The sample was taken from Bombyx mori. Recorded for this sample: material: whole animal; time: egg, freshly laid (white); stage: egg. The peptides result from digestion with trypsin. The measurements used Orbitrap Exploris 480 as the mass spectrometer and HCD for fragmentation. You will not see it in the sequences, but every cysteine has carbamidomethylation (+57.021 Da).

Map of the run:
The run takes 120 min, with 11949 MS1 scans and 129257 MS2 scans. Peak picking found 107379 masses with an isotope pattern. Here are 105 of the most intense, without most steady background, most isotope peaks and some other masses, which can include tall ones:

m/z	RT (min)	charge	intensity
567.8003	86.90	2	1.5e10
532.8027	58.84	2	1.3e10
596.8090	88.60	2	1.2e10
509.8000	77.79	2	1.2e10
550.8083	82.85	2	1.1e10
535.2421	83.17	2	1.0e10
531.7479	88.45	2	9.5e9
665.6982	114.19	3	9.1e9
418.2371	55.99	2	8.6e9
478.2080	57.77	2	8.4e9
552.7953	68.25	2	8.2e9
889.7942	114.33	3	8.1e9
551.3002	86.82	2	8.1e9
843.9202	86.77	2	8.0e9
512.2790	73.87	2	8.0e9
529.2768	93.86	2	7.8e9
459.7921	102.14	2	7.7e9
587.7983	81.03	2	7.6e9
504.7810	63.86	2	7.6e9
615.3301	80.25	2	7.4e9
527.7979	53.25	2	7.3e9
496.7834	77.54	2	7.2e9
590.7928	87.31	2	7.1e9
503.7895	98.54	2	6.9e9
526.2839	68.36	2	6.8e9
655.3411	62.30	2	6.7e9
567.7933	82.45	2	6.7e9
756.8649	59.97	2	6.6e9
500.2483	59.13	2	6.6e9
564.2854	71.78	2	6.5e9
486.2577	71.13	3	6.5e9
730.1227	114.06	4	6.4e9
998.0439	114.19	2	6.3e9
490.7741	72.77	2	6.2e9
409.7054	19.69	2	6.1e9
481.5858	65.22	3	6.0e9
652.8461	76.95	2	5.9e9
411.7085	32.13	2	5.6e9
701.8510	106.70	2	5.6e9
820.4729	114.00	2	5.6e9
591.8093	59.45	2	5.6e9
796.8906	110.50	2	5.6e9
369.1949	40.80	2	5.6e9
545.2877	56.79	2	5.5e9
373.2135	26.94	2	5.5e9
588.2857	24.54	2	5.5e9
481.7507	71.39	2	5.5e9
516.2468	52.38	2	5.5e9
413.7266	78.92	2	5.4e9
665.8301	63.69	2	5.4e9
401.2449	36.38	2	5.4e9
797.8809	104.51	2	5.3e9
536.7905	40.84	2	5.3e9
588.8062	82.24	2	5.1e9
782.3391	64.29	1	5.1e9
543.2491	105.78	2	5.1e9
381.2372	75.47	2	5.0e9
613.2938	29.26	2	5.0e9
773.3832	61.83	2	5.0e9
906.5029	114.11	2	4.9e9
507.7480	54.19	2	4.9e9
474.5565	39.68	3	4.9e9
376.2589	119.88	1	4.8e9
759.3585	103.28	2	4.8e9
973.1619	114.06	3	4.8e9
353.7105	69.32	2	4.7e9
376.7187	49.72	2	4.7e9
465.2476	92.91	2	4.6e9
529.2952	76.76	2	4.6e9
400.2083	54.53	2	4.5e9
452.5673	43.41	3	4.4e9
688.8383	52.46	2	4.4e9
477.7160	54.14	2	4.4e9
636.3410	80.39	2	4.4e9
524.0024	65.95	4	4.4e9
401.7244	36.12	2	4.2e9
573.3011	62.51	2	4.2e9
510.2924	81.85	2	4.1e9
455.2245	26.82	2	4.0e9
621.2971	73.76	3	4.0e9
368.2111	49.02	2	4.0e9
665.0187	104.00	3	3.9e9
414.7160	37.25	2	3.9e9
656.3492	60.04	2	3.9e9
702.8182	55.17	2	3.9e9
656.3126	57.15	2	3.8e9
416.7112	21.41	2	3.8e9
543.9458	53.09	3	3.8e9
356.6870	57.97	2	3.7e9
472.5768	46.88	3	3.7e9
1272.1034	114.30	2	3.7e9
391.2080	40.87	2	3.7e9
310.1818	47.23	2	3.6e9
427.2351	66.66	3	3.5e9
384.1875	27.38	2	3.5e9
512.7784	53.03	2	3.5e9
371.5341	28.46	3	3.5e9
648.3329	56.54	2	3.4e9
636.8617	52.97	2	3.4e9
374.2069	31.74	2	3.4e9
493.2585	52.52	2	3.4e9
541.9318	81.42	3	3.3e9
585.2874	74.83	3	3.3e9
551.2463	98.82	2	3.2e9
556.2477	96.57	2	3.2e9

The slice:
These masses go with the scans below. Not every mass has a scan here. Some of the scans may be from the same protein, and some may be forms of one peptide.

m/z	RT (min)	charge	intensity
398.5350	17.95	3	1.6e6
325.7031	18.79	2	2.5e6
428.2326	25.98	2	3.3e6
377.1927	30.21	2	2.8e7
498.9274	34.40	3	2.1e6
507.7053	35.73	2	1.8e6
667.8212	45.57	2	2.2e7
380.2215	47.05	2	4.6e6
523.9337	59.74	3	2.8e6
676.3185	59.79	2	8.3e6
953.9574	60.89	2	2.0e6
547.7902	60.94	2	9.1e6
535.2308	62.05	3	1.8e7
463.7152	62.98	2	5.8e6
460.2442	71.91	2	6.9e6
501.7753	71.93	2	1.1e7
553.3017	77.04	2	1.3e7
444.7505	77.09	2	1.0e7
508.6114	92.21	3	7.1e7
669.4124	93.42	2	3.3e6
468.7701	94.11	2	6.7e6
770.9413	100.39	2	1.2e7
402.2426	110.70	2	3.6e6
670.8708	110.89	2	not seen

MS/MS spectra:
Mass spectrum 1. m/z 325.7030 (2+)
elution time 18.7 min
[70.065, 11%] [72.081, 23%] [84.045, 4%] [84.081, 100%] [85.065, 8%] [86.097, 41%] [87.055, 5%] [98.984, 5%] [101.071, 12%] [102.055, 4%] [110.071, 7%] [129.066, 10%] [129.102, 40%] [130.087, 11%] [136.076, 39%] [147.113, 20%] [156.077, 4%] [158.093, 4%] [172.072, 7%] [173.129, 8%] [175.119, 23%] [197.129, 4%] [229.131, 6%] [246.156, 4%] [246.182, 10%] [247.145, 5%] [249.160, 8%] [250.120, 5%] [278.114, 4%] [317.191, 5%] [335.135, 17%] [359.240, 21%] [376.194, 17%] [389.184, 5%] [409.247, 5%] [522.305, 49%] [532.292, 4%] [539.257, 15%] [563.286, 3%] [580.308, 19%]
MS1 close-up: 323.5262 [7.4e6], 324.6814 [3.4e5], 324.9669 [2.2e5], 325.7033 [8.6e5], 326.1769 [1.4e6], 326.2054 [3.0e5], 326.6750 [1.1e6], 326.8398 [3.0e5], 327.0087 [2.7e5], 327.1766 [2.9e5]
Assignments: none made
Peptide call: not identified

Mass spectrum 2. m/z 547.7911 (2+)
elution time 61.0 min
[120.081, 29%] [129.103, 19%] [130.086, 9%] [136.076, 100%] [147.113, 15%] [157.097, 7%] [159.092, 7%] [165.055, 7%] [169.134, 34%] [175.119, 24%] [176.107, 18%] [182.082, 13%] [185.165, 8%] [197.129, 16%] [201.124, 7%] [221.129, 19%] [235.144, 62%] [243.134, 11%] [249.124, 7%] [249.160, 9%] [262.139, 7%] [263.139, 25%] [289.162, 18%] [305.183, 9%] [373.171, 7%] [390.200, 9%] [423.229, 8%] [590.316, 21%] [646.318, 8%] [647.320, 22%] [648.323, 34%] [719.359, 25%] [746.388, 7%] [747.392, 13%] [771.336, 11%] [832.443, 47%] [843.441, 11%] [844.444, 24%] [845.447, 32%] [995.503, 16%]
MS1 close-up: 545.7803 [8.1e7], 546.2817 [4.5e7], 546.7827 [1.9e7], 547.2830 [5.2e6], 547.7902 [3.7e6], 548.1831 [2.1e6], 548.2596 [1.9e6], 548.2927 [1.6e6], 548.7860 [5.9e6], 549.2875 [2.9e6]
Assignments: 129.103 = y1-H2O; 130.086 = y1-NH3; 136.076 = Y immonium; 147.113 = y1; 201.124 = int. SL; 235.144 = a2; 243.134 = int. LE; 262.139 = y2; 263.139 = b2; 373.171 = y3-NH3; 390.200 = y3; 590.316 = y5; 719.359 = y6; 832.443 = y7; 995.503 = y8
Peptide call: VYLESLQDK
ID confidence: 99%
Also possible: n/a

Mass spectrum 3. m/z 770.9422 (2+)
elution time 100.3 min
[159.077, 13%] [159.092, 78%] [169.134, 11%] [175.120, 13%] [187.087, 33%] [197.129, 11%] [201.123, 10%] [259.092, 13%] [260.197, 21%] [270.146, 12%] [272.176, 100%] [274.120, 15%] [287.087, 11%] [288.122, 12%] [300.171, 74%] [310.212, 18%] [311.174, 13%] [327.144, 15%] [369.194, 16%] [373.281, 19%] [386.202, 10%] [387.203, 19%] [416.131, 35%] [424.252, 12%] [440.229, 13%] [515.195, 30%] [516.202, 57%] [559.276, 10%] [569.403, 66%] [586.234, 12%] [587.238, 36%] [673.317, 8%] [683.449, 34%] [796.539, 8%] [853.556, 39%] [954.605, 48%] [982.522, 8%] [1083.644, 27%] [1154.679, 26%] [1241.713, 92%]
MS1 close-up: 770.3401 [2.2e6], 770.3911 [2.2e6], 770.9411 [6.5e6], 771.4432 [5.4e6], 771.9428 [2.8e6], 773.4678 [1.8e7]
Assignments: 159.077 = int. SA; 159.092 = W immonium; 169.134 = int. PV-CO; 197.129 = int. PV; 260.197 = y2; 272.176 = a2; 274.120 = int. WS; 288.122 = int. SAE; 300.171 = b2; 310.212 = int. PVL; 311.174 = int. NPV; 369.194 = b3-H2O; 373.281 = y3; 386.202 = int. TGIN; 387.203 = b3; 440.229 = b4-H2O; 569.403 = y5; 683.449 = y6; 853.556 = y8; 954.605 = y9; 1083.644 = y10; 1154.679 = y11; 1241.713 = y12
Peptide call: IWSAETGINPVLLK
ID confidence: 99%
Also possible: n/a

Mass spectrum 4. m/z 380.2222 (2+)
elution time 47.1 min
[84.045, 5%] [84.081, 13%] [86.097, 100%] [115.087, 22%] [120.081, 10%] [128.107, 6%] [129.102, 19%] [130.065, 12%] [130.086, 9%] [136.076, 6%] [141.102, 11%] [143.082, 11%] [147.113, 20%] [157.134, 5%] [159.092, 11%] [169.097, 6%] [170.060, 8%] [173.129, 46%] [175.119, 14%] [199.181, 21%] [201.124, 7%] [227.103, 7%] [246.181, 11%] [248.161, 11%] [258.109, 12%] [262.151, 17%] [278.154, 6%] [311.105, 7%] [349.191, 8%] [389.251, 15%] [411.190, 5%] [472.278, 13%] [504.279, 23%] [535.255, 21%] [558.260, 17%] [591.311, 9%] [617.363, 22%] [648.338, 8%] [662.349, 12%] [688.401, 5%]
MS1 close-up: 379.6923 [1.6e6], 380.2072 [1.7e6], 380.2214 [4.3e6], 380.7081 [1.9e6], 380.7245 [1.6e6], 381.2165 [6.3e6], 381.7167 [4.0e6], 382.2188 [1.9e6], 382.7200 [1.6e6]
Assignments: 86.097 = L/I immonium; 115.087 = a2; 143.082 = b2; 175.119 = y1; 389.251 = y3; 504.279 = y4; 617.363 = y5; 688.401 = y6
Peptide call: AALDTLR
ID confidence: 90%
Also possible: n/a

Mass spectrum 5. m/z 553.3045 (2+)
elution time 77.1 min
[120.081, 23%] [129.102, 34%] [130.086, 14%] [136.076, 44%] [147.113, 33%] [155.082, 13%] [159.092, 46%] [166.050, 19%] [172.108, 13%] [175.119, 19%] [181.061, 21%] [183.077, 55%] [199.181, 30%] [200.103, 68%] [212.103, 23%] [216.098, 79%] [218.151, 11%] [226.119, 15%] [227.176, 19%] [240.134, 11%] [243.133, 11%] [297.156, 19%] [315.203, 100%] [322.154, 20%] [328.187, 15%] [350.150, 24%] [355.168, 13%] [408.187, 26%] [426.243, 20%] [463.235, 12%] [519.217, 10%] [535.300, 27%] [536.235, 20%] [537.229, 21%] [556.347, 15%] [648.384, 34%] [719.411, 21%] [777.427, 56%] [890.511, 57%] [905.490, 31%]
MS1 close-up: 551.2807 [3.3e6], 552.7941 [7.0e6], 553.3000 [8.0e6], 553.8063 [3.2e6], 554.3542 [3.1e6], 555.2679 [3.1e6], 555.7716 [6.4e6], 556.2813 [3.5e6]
Assignments: 120.081 = F immonium; 175.119 = y1; 216.098 = b2; 535.300 = y4; 648.384 = y5; 777.427 = y6; 890.511 = y7
Peptide call: SQIEIFVNR
ID confidence: 99%
Also possible: n/a
Apparently also in the isolation window: AQWYLQPAK, 2+, precursor 552.79. Ions: 147.113 = y1; 200.103 = b2; 218.151 = y2; 315.203 = y3; 556.347 = y5; 719.411 = y6; 905.490 = y7

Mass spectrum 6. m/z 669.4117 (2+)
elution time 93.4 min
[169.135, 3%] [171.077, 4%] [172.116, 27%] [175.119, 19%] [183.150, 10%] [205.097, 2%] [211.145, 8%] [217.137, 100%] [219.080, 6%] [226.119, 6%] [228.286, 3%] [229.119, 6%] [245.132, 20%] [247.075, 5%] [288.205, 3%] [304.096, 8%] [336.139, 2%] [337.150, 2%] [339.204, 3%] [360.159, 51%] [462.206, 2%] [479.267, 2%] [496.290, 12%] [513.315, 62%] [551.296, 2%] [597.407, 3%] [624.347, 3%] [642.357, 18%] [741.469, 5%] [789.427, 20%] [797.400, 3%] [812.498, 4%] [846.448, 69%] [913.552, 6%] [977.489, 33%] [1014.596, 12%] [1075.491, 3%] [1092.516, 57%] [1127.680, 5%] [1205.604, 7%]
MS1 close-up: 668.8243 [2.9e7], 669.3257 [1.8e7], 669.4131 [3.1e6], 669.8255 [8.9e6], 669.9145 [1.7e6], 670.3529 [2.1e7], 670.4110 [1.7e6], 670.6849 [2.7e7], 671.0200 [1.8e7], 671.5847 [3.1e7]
Assignments: 175.119 = y1; 183.150 = a2; 211.145 = b2; 597.407 = y5; 741.469 = y7; 812.498 = y8; 913.552 = y9; 1014.596 = y10; 1127.680 = y11
Peptide call: LPITTAGSPLLVR
ID confidence: 90%
Also possible: n/a

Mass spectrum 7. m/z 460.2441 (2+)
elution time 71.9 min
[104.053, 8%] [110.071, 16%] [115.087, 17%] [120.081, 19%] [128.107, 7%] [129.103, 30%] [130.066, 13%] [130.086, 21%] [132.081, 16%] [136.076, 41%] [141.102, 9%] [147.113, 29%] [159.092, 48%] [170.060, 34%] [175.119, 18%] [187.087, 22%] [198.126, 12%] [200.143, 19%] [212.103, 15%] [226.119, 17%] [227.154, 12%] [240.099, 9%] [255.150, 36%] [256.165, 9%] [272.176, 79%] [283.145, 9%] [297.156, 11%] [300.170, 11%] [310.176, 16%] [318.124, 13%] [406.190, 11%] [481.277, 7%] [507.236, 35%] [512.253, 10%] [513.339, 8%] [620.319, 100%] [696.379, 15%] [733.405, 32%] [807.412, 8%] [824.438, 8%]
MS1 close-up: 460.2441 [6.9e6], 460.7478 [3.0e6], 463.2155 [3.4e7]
Assignments: 159.092 = W immonium; 175.119 = y1; 272.176 = a2; 300.170 = b2; 318.124 = y2-NH3; 406.190 = y3; 507.236 = y4; 620.319 = y5; 733.405 = y6
Peptide call: WILTACR
ID confidence: 99%
Also possible: n/a

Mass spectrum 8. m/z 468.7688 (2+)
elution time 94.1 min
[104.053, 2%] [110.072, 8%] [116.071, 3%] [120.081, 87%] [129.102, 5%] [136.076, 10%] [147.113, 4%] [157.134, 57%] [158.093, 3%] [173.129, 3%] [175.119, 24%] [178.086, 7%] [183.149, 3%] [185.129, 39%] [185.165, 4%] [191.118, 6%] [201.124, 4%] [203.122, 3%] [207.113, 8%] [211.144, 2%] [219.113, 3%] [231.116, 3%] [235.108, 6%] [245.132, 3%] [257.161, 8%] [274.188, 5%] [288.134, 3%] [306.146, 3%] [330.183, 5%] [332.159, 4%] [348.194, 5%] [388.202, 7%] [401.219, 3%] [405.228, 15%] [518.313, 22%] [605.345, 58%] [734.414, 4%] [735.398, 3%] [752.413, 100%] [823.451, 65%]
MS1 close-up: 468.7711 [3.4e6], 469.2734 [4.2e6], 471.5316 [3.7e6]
Assignments: 104.053 = M immonium; 120.081 = F immonium; 157.134 = a2; 158.093 = y1-NH3; 173.129 = int. SL-CO; 175.119 = y1; 185.129 = b2; 191.118 = int. AF-CO; 201.124 = int. SL; 203.122 = int. MV-CO; 207.113 = int. FS-CO; 219.113 = int. AF; 231.116 = int. MV; 235.108 = int. FS; 245.132 = int. LM; 257.161 = y2-NH3; 274.188 = y2; 288.134 = int. AFS-H2O; 306.146 = int. AFS; 330.183 = int. FSL-H2O; 348.194 = int. FSL; 388.202 = y3-NH3; 401.219 = b4-H2O; 405.228 = y3; 518.313 = y4; 605.345 = y5; 752.413 = y6; 823.451 = y7
Peptide call: IAFSLMVR
ID confidence: 99%
Also possible: n/a

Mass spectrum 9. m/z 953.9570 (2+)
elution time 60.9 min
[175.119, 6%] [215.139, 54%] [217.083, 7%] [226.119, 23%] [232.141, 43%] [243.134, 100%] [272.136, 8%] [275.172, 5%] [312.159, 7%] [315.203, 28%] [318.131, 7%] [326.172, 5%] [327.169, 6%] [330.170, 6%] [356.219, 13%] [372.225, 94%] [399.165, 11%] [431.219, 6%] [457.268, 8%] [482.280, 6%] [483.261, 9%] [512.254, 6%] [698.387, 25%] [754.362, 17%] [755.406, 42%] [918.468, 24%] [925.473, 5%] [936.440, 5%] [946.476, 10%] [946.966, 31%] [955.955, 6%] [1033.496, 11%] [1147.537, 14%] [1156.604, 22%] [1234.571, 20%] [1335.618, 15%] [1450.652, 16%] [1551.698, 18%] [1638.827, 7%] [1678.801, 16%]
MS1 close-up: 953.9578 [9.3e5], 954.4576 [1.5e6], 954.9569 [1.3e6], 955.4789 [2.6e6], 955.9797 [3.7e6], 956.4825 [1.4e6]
Assignments: 215.139 = a2; 217.083 = int. TD; 226.119 = int. QP; 243.134 = b2; 275.172 = y2; 318.131 = int. TDT; 327.169 = int. PTQ; 356.219 = b3; 372.225 = y3; 457.268 = b4; 483.261 = y4-NH3; 698.387 = y6; 755.406 = y7; 918.468 = y8; 1033.496 = y9; 1147.537 = y10; 1234.571 = y11; 1335.618 = y12; 1450.652 = y13; 1551.698 = y14
Peptide call: LEITDTSNDYGPTQPQK
ID confidence: 99%
Also possible: n/a

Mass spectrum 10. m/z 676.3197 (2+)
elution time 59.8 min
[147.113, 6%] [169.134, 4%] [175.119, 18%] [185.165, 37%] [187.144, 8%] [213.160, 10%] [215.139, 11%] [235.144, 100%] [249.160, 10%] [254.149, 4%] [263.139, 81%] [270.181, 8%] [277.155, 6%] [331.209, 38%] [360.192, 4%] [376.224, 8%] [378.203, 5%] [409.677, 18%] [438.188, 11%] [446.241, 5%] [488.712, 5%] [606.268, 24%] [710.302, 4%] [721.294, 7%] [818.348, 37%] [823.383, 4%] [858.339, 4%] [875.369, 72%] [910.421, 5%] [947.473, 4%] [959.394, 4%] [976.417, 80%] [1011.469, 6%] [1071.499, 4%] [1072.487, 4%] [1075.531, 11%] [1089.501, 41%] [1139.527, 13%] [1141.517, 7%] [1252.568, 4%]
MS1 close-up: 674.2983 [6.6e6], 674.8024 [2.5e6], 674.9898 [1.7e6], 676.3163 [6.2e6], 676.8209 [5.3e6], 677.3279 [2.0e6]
Assignments: 175.119 = y1; 187.144 = int. LT-CO; 215.139 = int. LT; 235.144 = a2; 249.160 = int. YL-CO; 263.139 = b2; 277.155 = int. YL; 331.209 = y3; 360.192 = int. YLT-H2O; 376.224 = b3; 378.203 = int. YLT; 409.677 = y7^2; 438.188 = y8^2; 446.241 = y4; 488.712 = y9^2; 606.268 = y5; 721.294 = y6; 818.348 = y7; 858.339 = y8-NH3; 875.369 = y8; 959.394 = y9-NH3; 976.417 = y9; 1071.499 = y10-H2O; 1089.501 = y10; 1252.568 = y11
Peptide call: VYLTGPDCDGVR
ID confidence: 99%
Also possible: n/a
Apparently also in the isolation window: VIGATSLDDM[+15.9949]VSK, 2+, precursor 676.34. Ions: 147.113 = y1; 213.160 = b2; 270.181 = b3; 710.302 = y6; 823.383 = y7; 910.421 = y8; 1011.469 = y9; 1139.527 = y11

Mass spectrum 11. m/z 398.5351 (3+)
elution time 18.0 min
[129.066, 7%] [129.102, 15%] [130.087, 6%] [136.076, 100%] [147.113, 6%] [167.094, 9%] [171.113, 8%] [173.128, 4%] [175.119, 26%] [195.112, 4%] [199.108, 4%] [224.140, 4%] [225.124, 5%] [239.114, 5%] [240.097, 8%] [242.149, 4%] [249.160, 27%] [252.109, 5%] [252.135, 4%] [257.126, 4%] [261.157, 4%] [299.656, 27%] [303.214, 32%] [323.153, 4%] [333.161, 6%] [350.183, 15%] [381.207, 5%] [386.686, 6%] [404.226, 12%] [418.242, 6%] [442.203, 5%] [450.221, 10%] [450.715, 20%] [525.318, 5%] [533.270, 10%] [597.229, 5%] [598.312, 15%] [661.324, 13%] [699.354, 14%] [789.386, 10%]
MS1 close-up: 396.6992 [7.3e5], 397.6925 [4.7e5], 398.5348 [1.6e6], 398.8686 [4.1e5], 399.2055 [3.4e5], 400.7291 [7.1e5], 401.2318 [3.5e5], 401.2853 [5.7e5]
Assignments: 136.076 = Y immonium; 175.119 = y1; 242.149 = int. IQ; 249.160 = a2; 257.126 = int. QQ; 303.214 = y2; 386.686 = y6-NH3^2; 418.242 = y3; 450.221 = y7-H2O^2; 450.715 = y7-NH3^2; 533.270 = b4; 661.324 = b5; 789.386 = y6
Peptide call: YIQQQDDKR
ID confidence: 99%
Also possible: n/a

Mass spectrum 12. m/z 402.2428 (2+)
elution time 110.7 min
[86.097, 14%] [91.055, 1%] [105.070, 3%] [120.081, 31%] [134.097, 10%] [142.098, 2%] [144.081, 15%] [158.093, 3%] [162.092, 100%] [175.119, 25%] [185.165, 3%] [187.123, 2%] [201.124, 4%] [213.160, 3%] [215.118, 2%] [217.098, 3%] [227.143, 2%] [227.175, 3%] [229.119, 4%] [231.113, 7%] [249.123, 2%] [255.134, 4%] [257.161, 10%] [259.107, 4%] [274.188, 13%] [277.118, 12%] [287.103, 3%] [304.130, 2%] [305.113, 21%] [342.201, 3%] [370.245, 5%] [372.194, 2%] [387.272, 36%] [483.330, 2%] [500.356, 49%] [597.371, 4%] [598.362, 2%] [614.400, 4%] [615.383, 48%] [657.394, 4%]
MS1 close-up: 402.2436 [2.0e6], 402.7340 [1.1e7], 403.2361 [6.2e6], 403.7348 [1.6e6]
Assignments: none made
Peptide call: no reliable match

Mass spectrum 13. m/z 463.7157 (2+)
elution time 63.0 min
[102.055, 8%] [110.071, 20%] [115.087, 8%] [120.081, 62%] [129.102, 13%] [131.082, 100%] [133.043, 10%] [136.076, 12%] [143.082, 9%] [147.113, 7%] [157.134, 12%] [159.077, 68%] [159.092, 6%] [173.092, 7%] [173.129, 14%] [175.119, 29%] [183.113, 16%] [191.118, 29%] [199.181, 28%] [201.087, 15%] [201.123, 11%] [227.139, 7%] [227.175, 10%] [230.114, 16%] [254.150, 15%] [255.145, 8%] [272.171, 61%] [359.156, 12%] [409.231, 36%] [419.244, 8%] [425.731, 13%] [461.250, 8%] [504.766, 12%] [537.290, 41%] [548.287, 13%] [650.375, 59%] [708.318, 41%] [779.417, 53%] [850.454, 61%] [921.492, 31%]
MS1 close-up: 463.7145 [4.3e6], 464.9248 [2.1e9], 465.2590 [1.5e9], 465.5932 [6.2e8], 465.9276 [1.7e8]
Assignments: 102.055 = E immonium; 120.081 = F immonium; 133.043 = C(cam) immonium; 175.119 = y1; 191.118 = a2; 419.244 = y3; 548.287 = y4; 708.318 = y5
Peptide call: AFCEMLR
ID confidence: 95%
Also possible: n/a

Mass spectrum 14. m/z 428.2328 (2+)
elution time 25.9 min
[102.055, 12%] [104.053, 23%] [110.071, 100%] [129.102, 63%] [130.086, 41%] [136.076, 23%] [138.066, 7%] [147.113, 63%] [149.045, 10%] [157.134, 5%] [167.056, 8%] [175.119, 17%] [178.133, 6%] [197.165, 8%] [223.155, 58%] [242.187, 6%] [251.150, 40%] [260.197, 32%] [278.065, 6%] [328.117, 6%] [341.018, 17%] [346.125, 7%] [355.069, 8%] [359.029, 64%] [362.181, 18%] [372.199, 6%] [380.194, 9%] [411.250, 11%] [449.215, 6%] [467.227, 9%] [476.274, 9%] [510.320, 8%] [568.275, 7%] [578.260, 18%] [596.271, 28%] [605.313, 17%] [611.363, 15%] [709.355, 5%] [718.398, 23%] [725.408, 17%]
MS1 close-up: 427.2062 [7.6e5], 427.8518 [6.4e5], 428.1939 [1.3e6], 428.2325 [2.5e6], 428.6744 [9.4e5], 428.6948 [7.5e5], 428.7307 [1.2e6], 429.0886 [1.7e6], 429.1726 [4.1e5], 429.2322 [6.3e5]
Assignments: 102.055 = E immonium; 110.071 = H immonium; 129.102 = y1-H2O; 130.086 = y1-NH3; 147.113 = y1; 223.155 = a2; 242.187 = y2-H2O; 251.150 = b2; 260.197 = y2; 328.117 = int. ESE-H2O; 346.125 = int. ESE; 362.181 = b3-H2O; 380.194 = b3; 449.215 = b4-H2O; 467.227 = b4; 476.274 = y4; 568.275 = a5; 578.260 = b5-H2O; 596.271 = b5; 605.313 = y5; 709.355 = b6; 718.398 = y6
Peptide call: HIESELK
ID confidence: 99%
Also possible: n/a

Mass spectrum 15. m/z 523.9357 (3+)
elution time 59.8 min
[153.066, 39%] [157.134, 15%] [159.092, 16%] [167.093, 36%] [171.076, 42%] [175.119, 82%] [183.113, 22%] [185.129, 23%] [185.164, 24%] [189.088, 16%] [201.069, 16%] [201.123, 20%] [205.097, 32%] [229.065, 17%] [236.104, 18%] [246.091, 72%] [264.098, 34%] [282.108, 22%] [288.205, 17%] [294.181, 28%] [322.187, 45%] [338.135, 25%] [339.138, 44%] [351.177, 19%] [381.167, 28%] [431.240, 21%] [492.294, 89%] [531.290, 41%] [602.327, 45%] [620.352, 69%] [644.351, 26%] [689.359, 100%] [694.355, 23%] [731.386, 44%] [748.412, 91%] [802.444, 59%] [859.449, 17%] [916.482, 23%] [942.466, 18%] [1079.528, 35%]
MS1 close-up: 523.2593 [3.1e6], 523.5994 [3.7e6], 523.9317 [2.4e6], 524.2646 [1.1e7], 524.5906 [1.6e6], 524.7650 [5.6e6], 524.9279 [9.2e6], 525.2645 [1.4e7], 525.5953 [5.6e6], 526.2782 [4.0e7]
Assignments: 294.181 = y2; 431.240 = y3; 644.351 = y5
Peptide call: KYDYNQINVHFK as its M+1 isotope
ID confidence: 50%
Also possible: another sequence or form, 50%

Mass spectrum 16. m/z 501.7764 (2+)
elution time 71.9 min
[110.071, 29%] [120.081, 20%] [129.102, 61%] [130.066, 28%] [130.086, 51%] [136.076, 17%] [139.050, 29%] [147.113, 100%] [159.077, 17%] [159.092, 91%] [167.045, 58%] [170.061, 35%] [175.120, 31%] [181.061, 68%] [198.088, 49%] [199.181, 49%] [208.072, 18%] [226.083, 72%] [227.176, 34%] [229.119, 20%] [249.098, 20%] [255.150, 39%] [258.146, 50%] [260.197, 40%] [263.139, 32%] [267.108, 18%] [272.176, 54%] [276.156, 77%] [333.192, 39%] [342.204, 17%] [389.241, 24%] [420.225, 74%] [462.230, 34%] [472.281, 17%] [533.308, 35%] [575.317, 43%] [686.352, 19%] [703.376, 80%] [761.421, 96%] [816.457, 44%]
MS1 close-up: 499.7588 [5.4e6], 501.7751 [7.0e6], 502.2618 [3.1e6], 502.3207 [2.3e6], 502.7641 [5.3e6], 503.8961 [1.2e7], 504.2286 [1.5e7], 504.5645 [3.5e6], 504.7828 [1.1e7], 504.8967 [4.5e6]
Assignments: 129.102 = y1-H2O; 130.086 = y1-NH3; 147.113 = y1; 159.077 = b2; 260.197 = y2
Peptide call: TGDQLLDLK
ID confidence: 90%
Also possible: n/a

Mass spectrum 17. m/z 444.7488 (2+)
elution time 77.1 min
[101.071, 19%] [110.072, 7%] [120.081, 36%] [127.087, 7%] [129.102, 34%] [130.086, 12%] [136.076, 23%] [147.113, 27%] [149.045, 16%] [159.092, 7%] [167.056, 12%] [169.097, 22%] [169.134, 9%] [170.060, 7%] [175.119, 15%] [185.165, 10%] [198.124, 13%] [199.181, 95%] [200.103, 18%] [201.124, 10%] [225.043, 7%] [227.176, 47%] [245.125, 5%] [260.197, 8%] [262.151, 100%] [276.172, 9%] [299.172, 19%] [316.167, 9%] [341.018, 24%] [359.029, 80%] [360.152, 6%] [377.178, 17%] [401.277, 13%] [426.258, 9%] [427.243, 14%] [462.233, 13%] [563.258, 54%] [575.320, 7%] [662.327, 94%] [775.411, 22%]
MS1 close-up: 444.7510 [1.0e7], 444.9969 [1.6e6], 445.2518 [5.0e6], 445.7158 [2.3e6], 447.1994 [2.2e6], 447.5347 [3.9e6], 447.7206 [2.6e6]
Assignments: 159.092 = W immonium; 175.119 = y1; 199.181 = a2; 227.176 = b2; 245.125 = y2-NH3; 262.151 = y2; 360.152 = y3-NH3; 377.178 = y3; 563.258 = y4; 662.327 = y5; 775.411 = y6
Peptide call: LLVWDSR
ID confidence: 98%
Also possible: n/a

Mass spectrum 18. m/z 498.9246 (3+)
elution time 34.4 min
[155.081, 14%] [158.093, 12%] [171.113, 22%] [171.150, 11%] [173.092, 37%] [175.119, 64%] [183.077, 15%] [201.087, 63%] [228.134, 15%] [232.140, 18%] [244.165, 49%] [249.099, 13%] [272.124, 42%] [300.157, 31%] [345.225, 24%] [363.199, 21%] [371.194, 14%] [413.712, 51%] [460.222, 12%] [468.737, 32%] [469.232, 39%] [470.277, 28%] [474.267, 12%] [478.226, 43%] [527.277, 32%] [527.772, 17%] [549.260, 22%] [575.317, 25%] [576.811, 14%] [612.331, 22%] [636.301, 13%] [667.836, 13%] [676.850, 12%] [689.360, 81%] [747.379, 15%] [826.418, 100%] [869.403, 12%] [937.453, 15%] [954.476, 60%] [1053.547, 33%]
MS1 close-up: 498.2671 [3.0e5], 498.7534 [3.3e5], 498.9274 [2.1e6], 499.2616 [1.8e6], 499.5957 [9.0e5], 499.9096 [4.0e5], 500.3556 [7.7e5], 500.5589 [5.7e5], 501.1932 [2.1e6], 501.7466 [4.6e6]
Assignments: 158.093 = y1-NH3; 171.113 = int. AV; 173.092 = int. AE-CO; 175.119 = y1; 183.077 = int. AE-H2O; 201.087 = int. AE; 228.134 = int. VQ; 272.124 = b3; 300.157 = int. EAV; 345.225 = y3; 371.194 = int. AEAV; 413.712 = y7^2; 468.737 = y8-H2O^2; 469.232 = y8-NH3^2; 474.267 = y4; 527.277 = y9^2; 575.317 = y5; 576.811 = y10^2; 612.331 = y11^2; 676.850 = y12^2; 689.360 = y6; 826.418 = y7; 937.453 = y8-NH3; 954.476 = y8; 1053.547 = y9
Peptide call: AAEAVVQHNTEAVR
ID confidence: 90%
Also possible: n/a

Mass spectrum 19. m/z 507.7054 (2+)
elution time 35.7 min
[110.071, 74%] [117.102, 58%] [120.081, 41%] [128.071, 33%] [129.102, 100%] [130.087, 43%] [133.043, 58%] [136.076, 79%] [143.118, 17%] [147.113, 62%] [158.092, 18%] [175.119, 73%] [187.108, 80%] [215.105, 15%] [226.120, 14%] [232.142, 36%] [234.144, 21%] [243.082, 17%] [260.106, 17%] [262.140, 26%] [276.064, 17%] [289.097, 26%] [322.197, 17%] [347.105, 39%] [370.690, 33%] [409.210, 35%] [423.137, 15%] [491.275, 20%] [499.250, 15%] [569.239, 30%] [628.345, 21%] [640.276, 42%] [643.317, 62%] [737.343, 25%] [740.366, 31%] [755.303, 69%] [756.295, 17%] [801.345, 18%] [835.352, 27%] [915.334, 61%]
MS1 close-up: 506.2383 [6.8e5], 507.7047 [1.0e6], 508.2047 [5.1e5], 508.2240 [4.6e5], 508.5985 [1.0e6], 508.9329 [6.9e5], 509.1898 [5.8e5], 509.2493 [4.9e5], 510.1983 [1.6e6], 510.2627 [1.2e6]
Assignments: 120.081 = F immonium; 129.102 = y1-H2O; 130.087 = y1-NH3; 133.043 = C(cam) immonium; 147.113 = y1; 260.106 = b2; 262.140 = y2; 409.210 = y3; 423.137 = int. CFD; 569.239 = y4; 640.276 = y5; 755.303 = y6; 915.334 = y7
Peptide call: VCDACFDK
ID confidence: 99%
Also possible: n/a

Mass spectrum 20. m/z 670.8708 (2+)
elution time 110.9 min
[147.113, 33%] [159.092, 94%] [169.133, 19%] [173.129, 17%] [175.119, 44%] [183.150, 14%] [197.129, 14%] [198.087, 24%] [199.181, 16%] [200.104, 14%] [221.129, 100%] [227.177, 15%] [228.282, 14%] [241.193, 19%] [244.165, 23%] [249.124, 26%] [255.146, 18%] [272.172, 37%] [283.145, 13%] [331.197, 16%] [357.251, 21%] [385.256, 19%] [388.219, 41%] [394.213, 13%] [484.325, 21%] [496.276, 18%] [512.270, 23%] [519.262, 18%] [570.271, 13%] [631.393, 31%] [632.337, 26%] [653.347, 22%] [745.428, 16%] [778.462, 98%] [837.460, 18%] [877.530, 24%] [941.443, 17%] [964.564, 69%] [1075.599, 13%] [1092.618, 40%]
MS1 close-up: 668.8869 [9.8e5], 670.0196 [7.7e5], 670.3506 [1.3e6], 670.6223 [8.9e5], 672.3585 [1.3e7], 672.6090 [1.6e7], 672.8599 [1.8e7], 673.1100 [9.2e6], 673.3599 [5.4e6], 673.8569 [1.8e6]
Assignments: 175.119 = y1; 221.129 = a2; 249.124 = b2; 255.146 = y2-NH3; 272.172 = y2; 385.256 = y3; 394.213 = int. VFF; 484.325 = y4; 631.393 = y5; 778.462 = y6; 877.530 = y7; 964.564 = y8; 1075.599 = y9-NH3; 1092.618 = y9
Peptide call: TFQSVFFVIPR
ID confidence: 99%
Also possible: n/a

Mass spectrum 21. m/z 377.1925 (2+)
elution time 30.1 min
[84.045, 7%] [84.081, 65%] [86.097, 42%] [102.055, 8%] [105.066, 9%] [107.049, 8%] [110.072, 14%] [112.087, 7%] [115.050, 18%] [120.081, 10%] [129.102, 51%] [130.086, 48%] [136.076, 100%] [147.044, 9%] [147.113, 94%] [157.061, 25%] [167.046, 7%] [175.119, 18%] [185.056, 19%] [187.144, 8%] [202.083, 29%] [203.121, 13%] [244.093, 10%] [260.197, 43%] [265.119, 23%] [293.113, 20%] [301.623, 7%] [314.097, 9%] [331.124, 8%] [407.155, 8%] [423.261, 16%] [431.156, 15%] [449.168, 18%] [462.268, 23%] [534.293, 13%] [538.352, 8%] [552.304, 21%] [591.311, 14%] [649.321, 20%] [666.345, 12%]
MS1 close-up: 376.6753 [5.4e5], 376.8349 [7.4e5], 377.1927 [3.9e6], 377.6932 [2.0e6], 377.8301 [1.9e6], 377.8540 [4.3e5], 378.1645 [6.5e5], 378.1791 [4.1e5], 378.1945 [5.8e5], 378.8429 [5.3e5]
Assignments: 84.081 = K-NH3 immonium; 86.097 = L/I immonium; 120.081 = F immonium; 129.102 = y1-H2O; 130.086 = y1-NH3; 147.113 = y1; 260.197 = y2; 407.155 = b4; 649.321 = y6-NH3; 666.345 = y6
Peptide call: SFGDSIK
ID confidence: 70%
Also possible: another sequence or form, 30%

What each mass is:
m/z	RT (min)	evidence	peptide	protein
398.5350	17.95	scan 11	YIQQQDDKR	Hepatocyte growth factor-regulated tyrosine kinase substrate (A0A8R2HTY3)
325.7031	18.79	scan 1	unknown	-
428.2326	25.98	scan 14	HIESELK	Proteasomal ATPase-associated factor 1 (A0A8R2ANJ9)
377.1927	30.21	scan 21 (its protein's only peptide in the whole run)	SFGDSIK (uncertain)	Rho-GAP domain-containing protein (A0A8R2AHI7), if the peptide is right (rests on one peptide)
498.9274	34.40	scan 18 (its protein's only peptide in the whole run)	AAEAVVQHNTEAVR	BmorCPH4 (rests on one peptide)
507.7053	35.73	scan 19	VCDACFDK	Hepatocyte growth factor-regulated tyrosine kinase substrate (A0A8R2HTY3)
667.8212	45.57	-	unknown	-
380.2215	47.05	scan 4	AALDTLR	Hepatocyte growth factor-regulated tyrosine kinase substrate (A0A8R2HTY3)
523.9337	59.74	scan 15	KYDYNQINVHFK as its M+1 isotope (uncertain)	Proteasomal ATPase-associated factor 1 (A0A8R2ANJ9), if the peptide is right
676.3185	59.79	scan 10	VYLTGPDCDGVR	Proteasomal ATPase-associated factor 1 (A0A8R2ANJ9)
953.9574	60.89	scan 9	LEITDTSNDYGPTQPQK	Hepatocyte growth factor-regulated tyrosine kinase substrate (A0A8R2HTY3)
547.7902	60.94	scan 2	VYLESLQDK	Hepatocyte growth factor-regulated tyrosine kinase substrate (A0A8R2HTY3)
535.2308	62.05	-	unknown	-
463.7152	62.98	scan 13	AFCEMLR	Hepatocyte growth factor-regulated tyrosine kinase substrate (A0A8R2HTY3)
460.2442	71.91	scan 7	WILTACR	Proteasomal ATPase-associated factor 1 (A0A8R2ANJ9)
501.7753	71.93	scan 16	TGDQLLDLK	Proteasomal ATPase-associated factor 1 (A0A8R2ANJ9)
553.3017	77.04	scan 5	SQIEIFVNR	Hepatocyte growth factor-regulated tyrosine kinase substrate (A0A8R2HTY3)
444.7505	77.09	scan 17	LLVWDSR	Proteasomal ATPase-associated factor 1 (A0A8R2ANJ9)
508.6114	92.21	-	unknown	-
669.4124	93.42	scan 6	LPITTAGSPLLVR	phosphatidylinositol-3,5-bisphosphate 3-phosphatase (A0A8R1WEY9)
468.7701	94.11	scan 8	IAFSLMVR	Hepatocyte growth factor-regulated tyrosine kinase substrate (A0A8R2HTY3)
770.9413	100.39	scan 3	IWSAETGINPVLLK	Proteasomal ATPase-associated factor 1 (A0A8R2ANJ9)
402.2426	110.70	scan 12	unknown	-
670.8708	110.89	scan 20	TFQSVFFVIPR	phosphatidylinositol-3,5-bisphosphate 3-phosphatase (A0A8R1WEY9)

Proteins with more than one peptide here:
- Scans 2, 4, 5, 8, 9, 11, 13 and 19: 8 peptides of Hepatocyte growth factor-regulated tyrosine kinase substrate (A0A8R2HTY3). These scans cover residues 86-92, 170-177, 210-217, 228-244, 383-391, 425-442 and 451-457 of its 954 residues.
- Scans 3, 7, 10, 14, 16 and 17: 6 peptides of Proteasomal ATPase-associated factor 1 (A0A8R2ANJ9). These scans cover residues 76-82, 119-134, 163-176, 354-365 and 373-379 of its 396 residues. Scan 15 may belong here too.
- Scans 6 and 20: 2 peptides of phosphatidylinositol-3,5-bisphosphate 3-phosphatase (A0A8R1WEY9). These scans cover residues 91-103 and 106-116 of its 749 residues.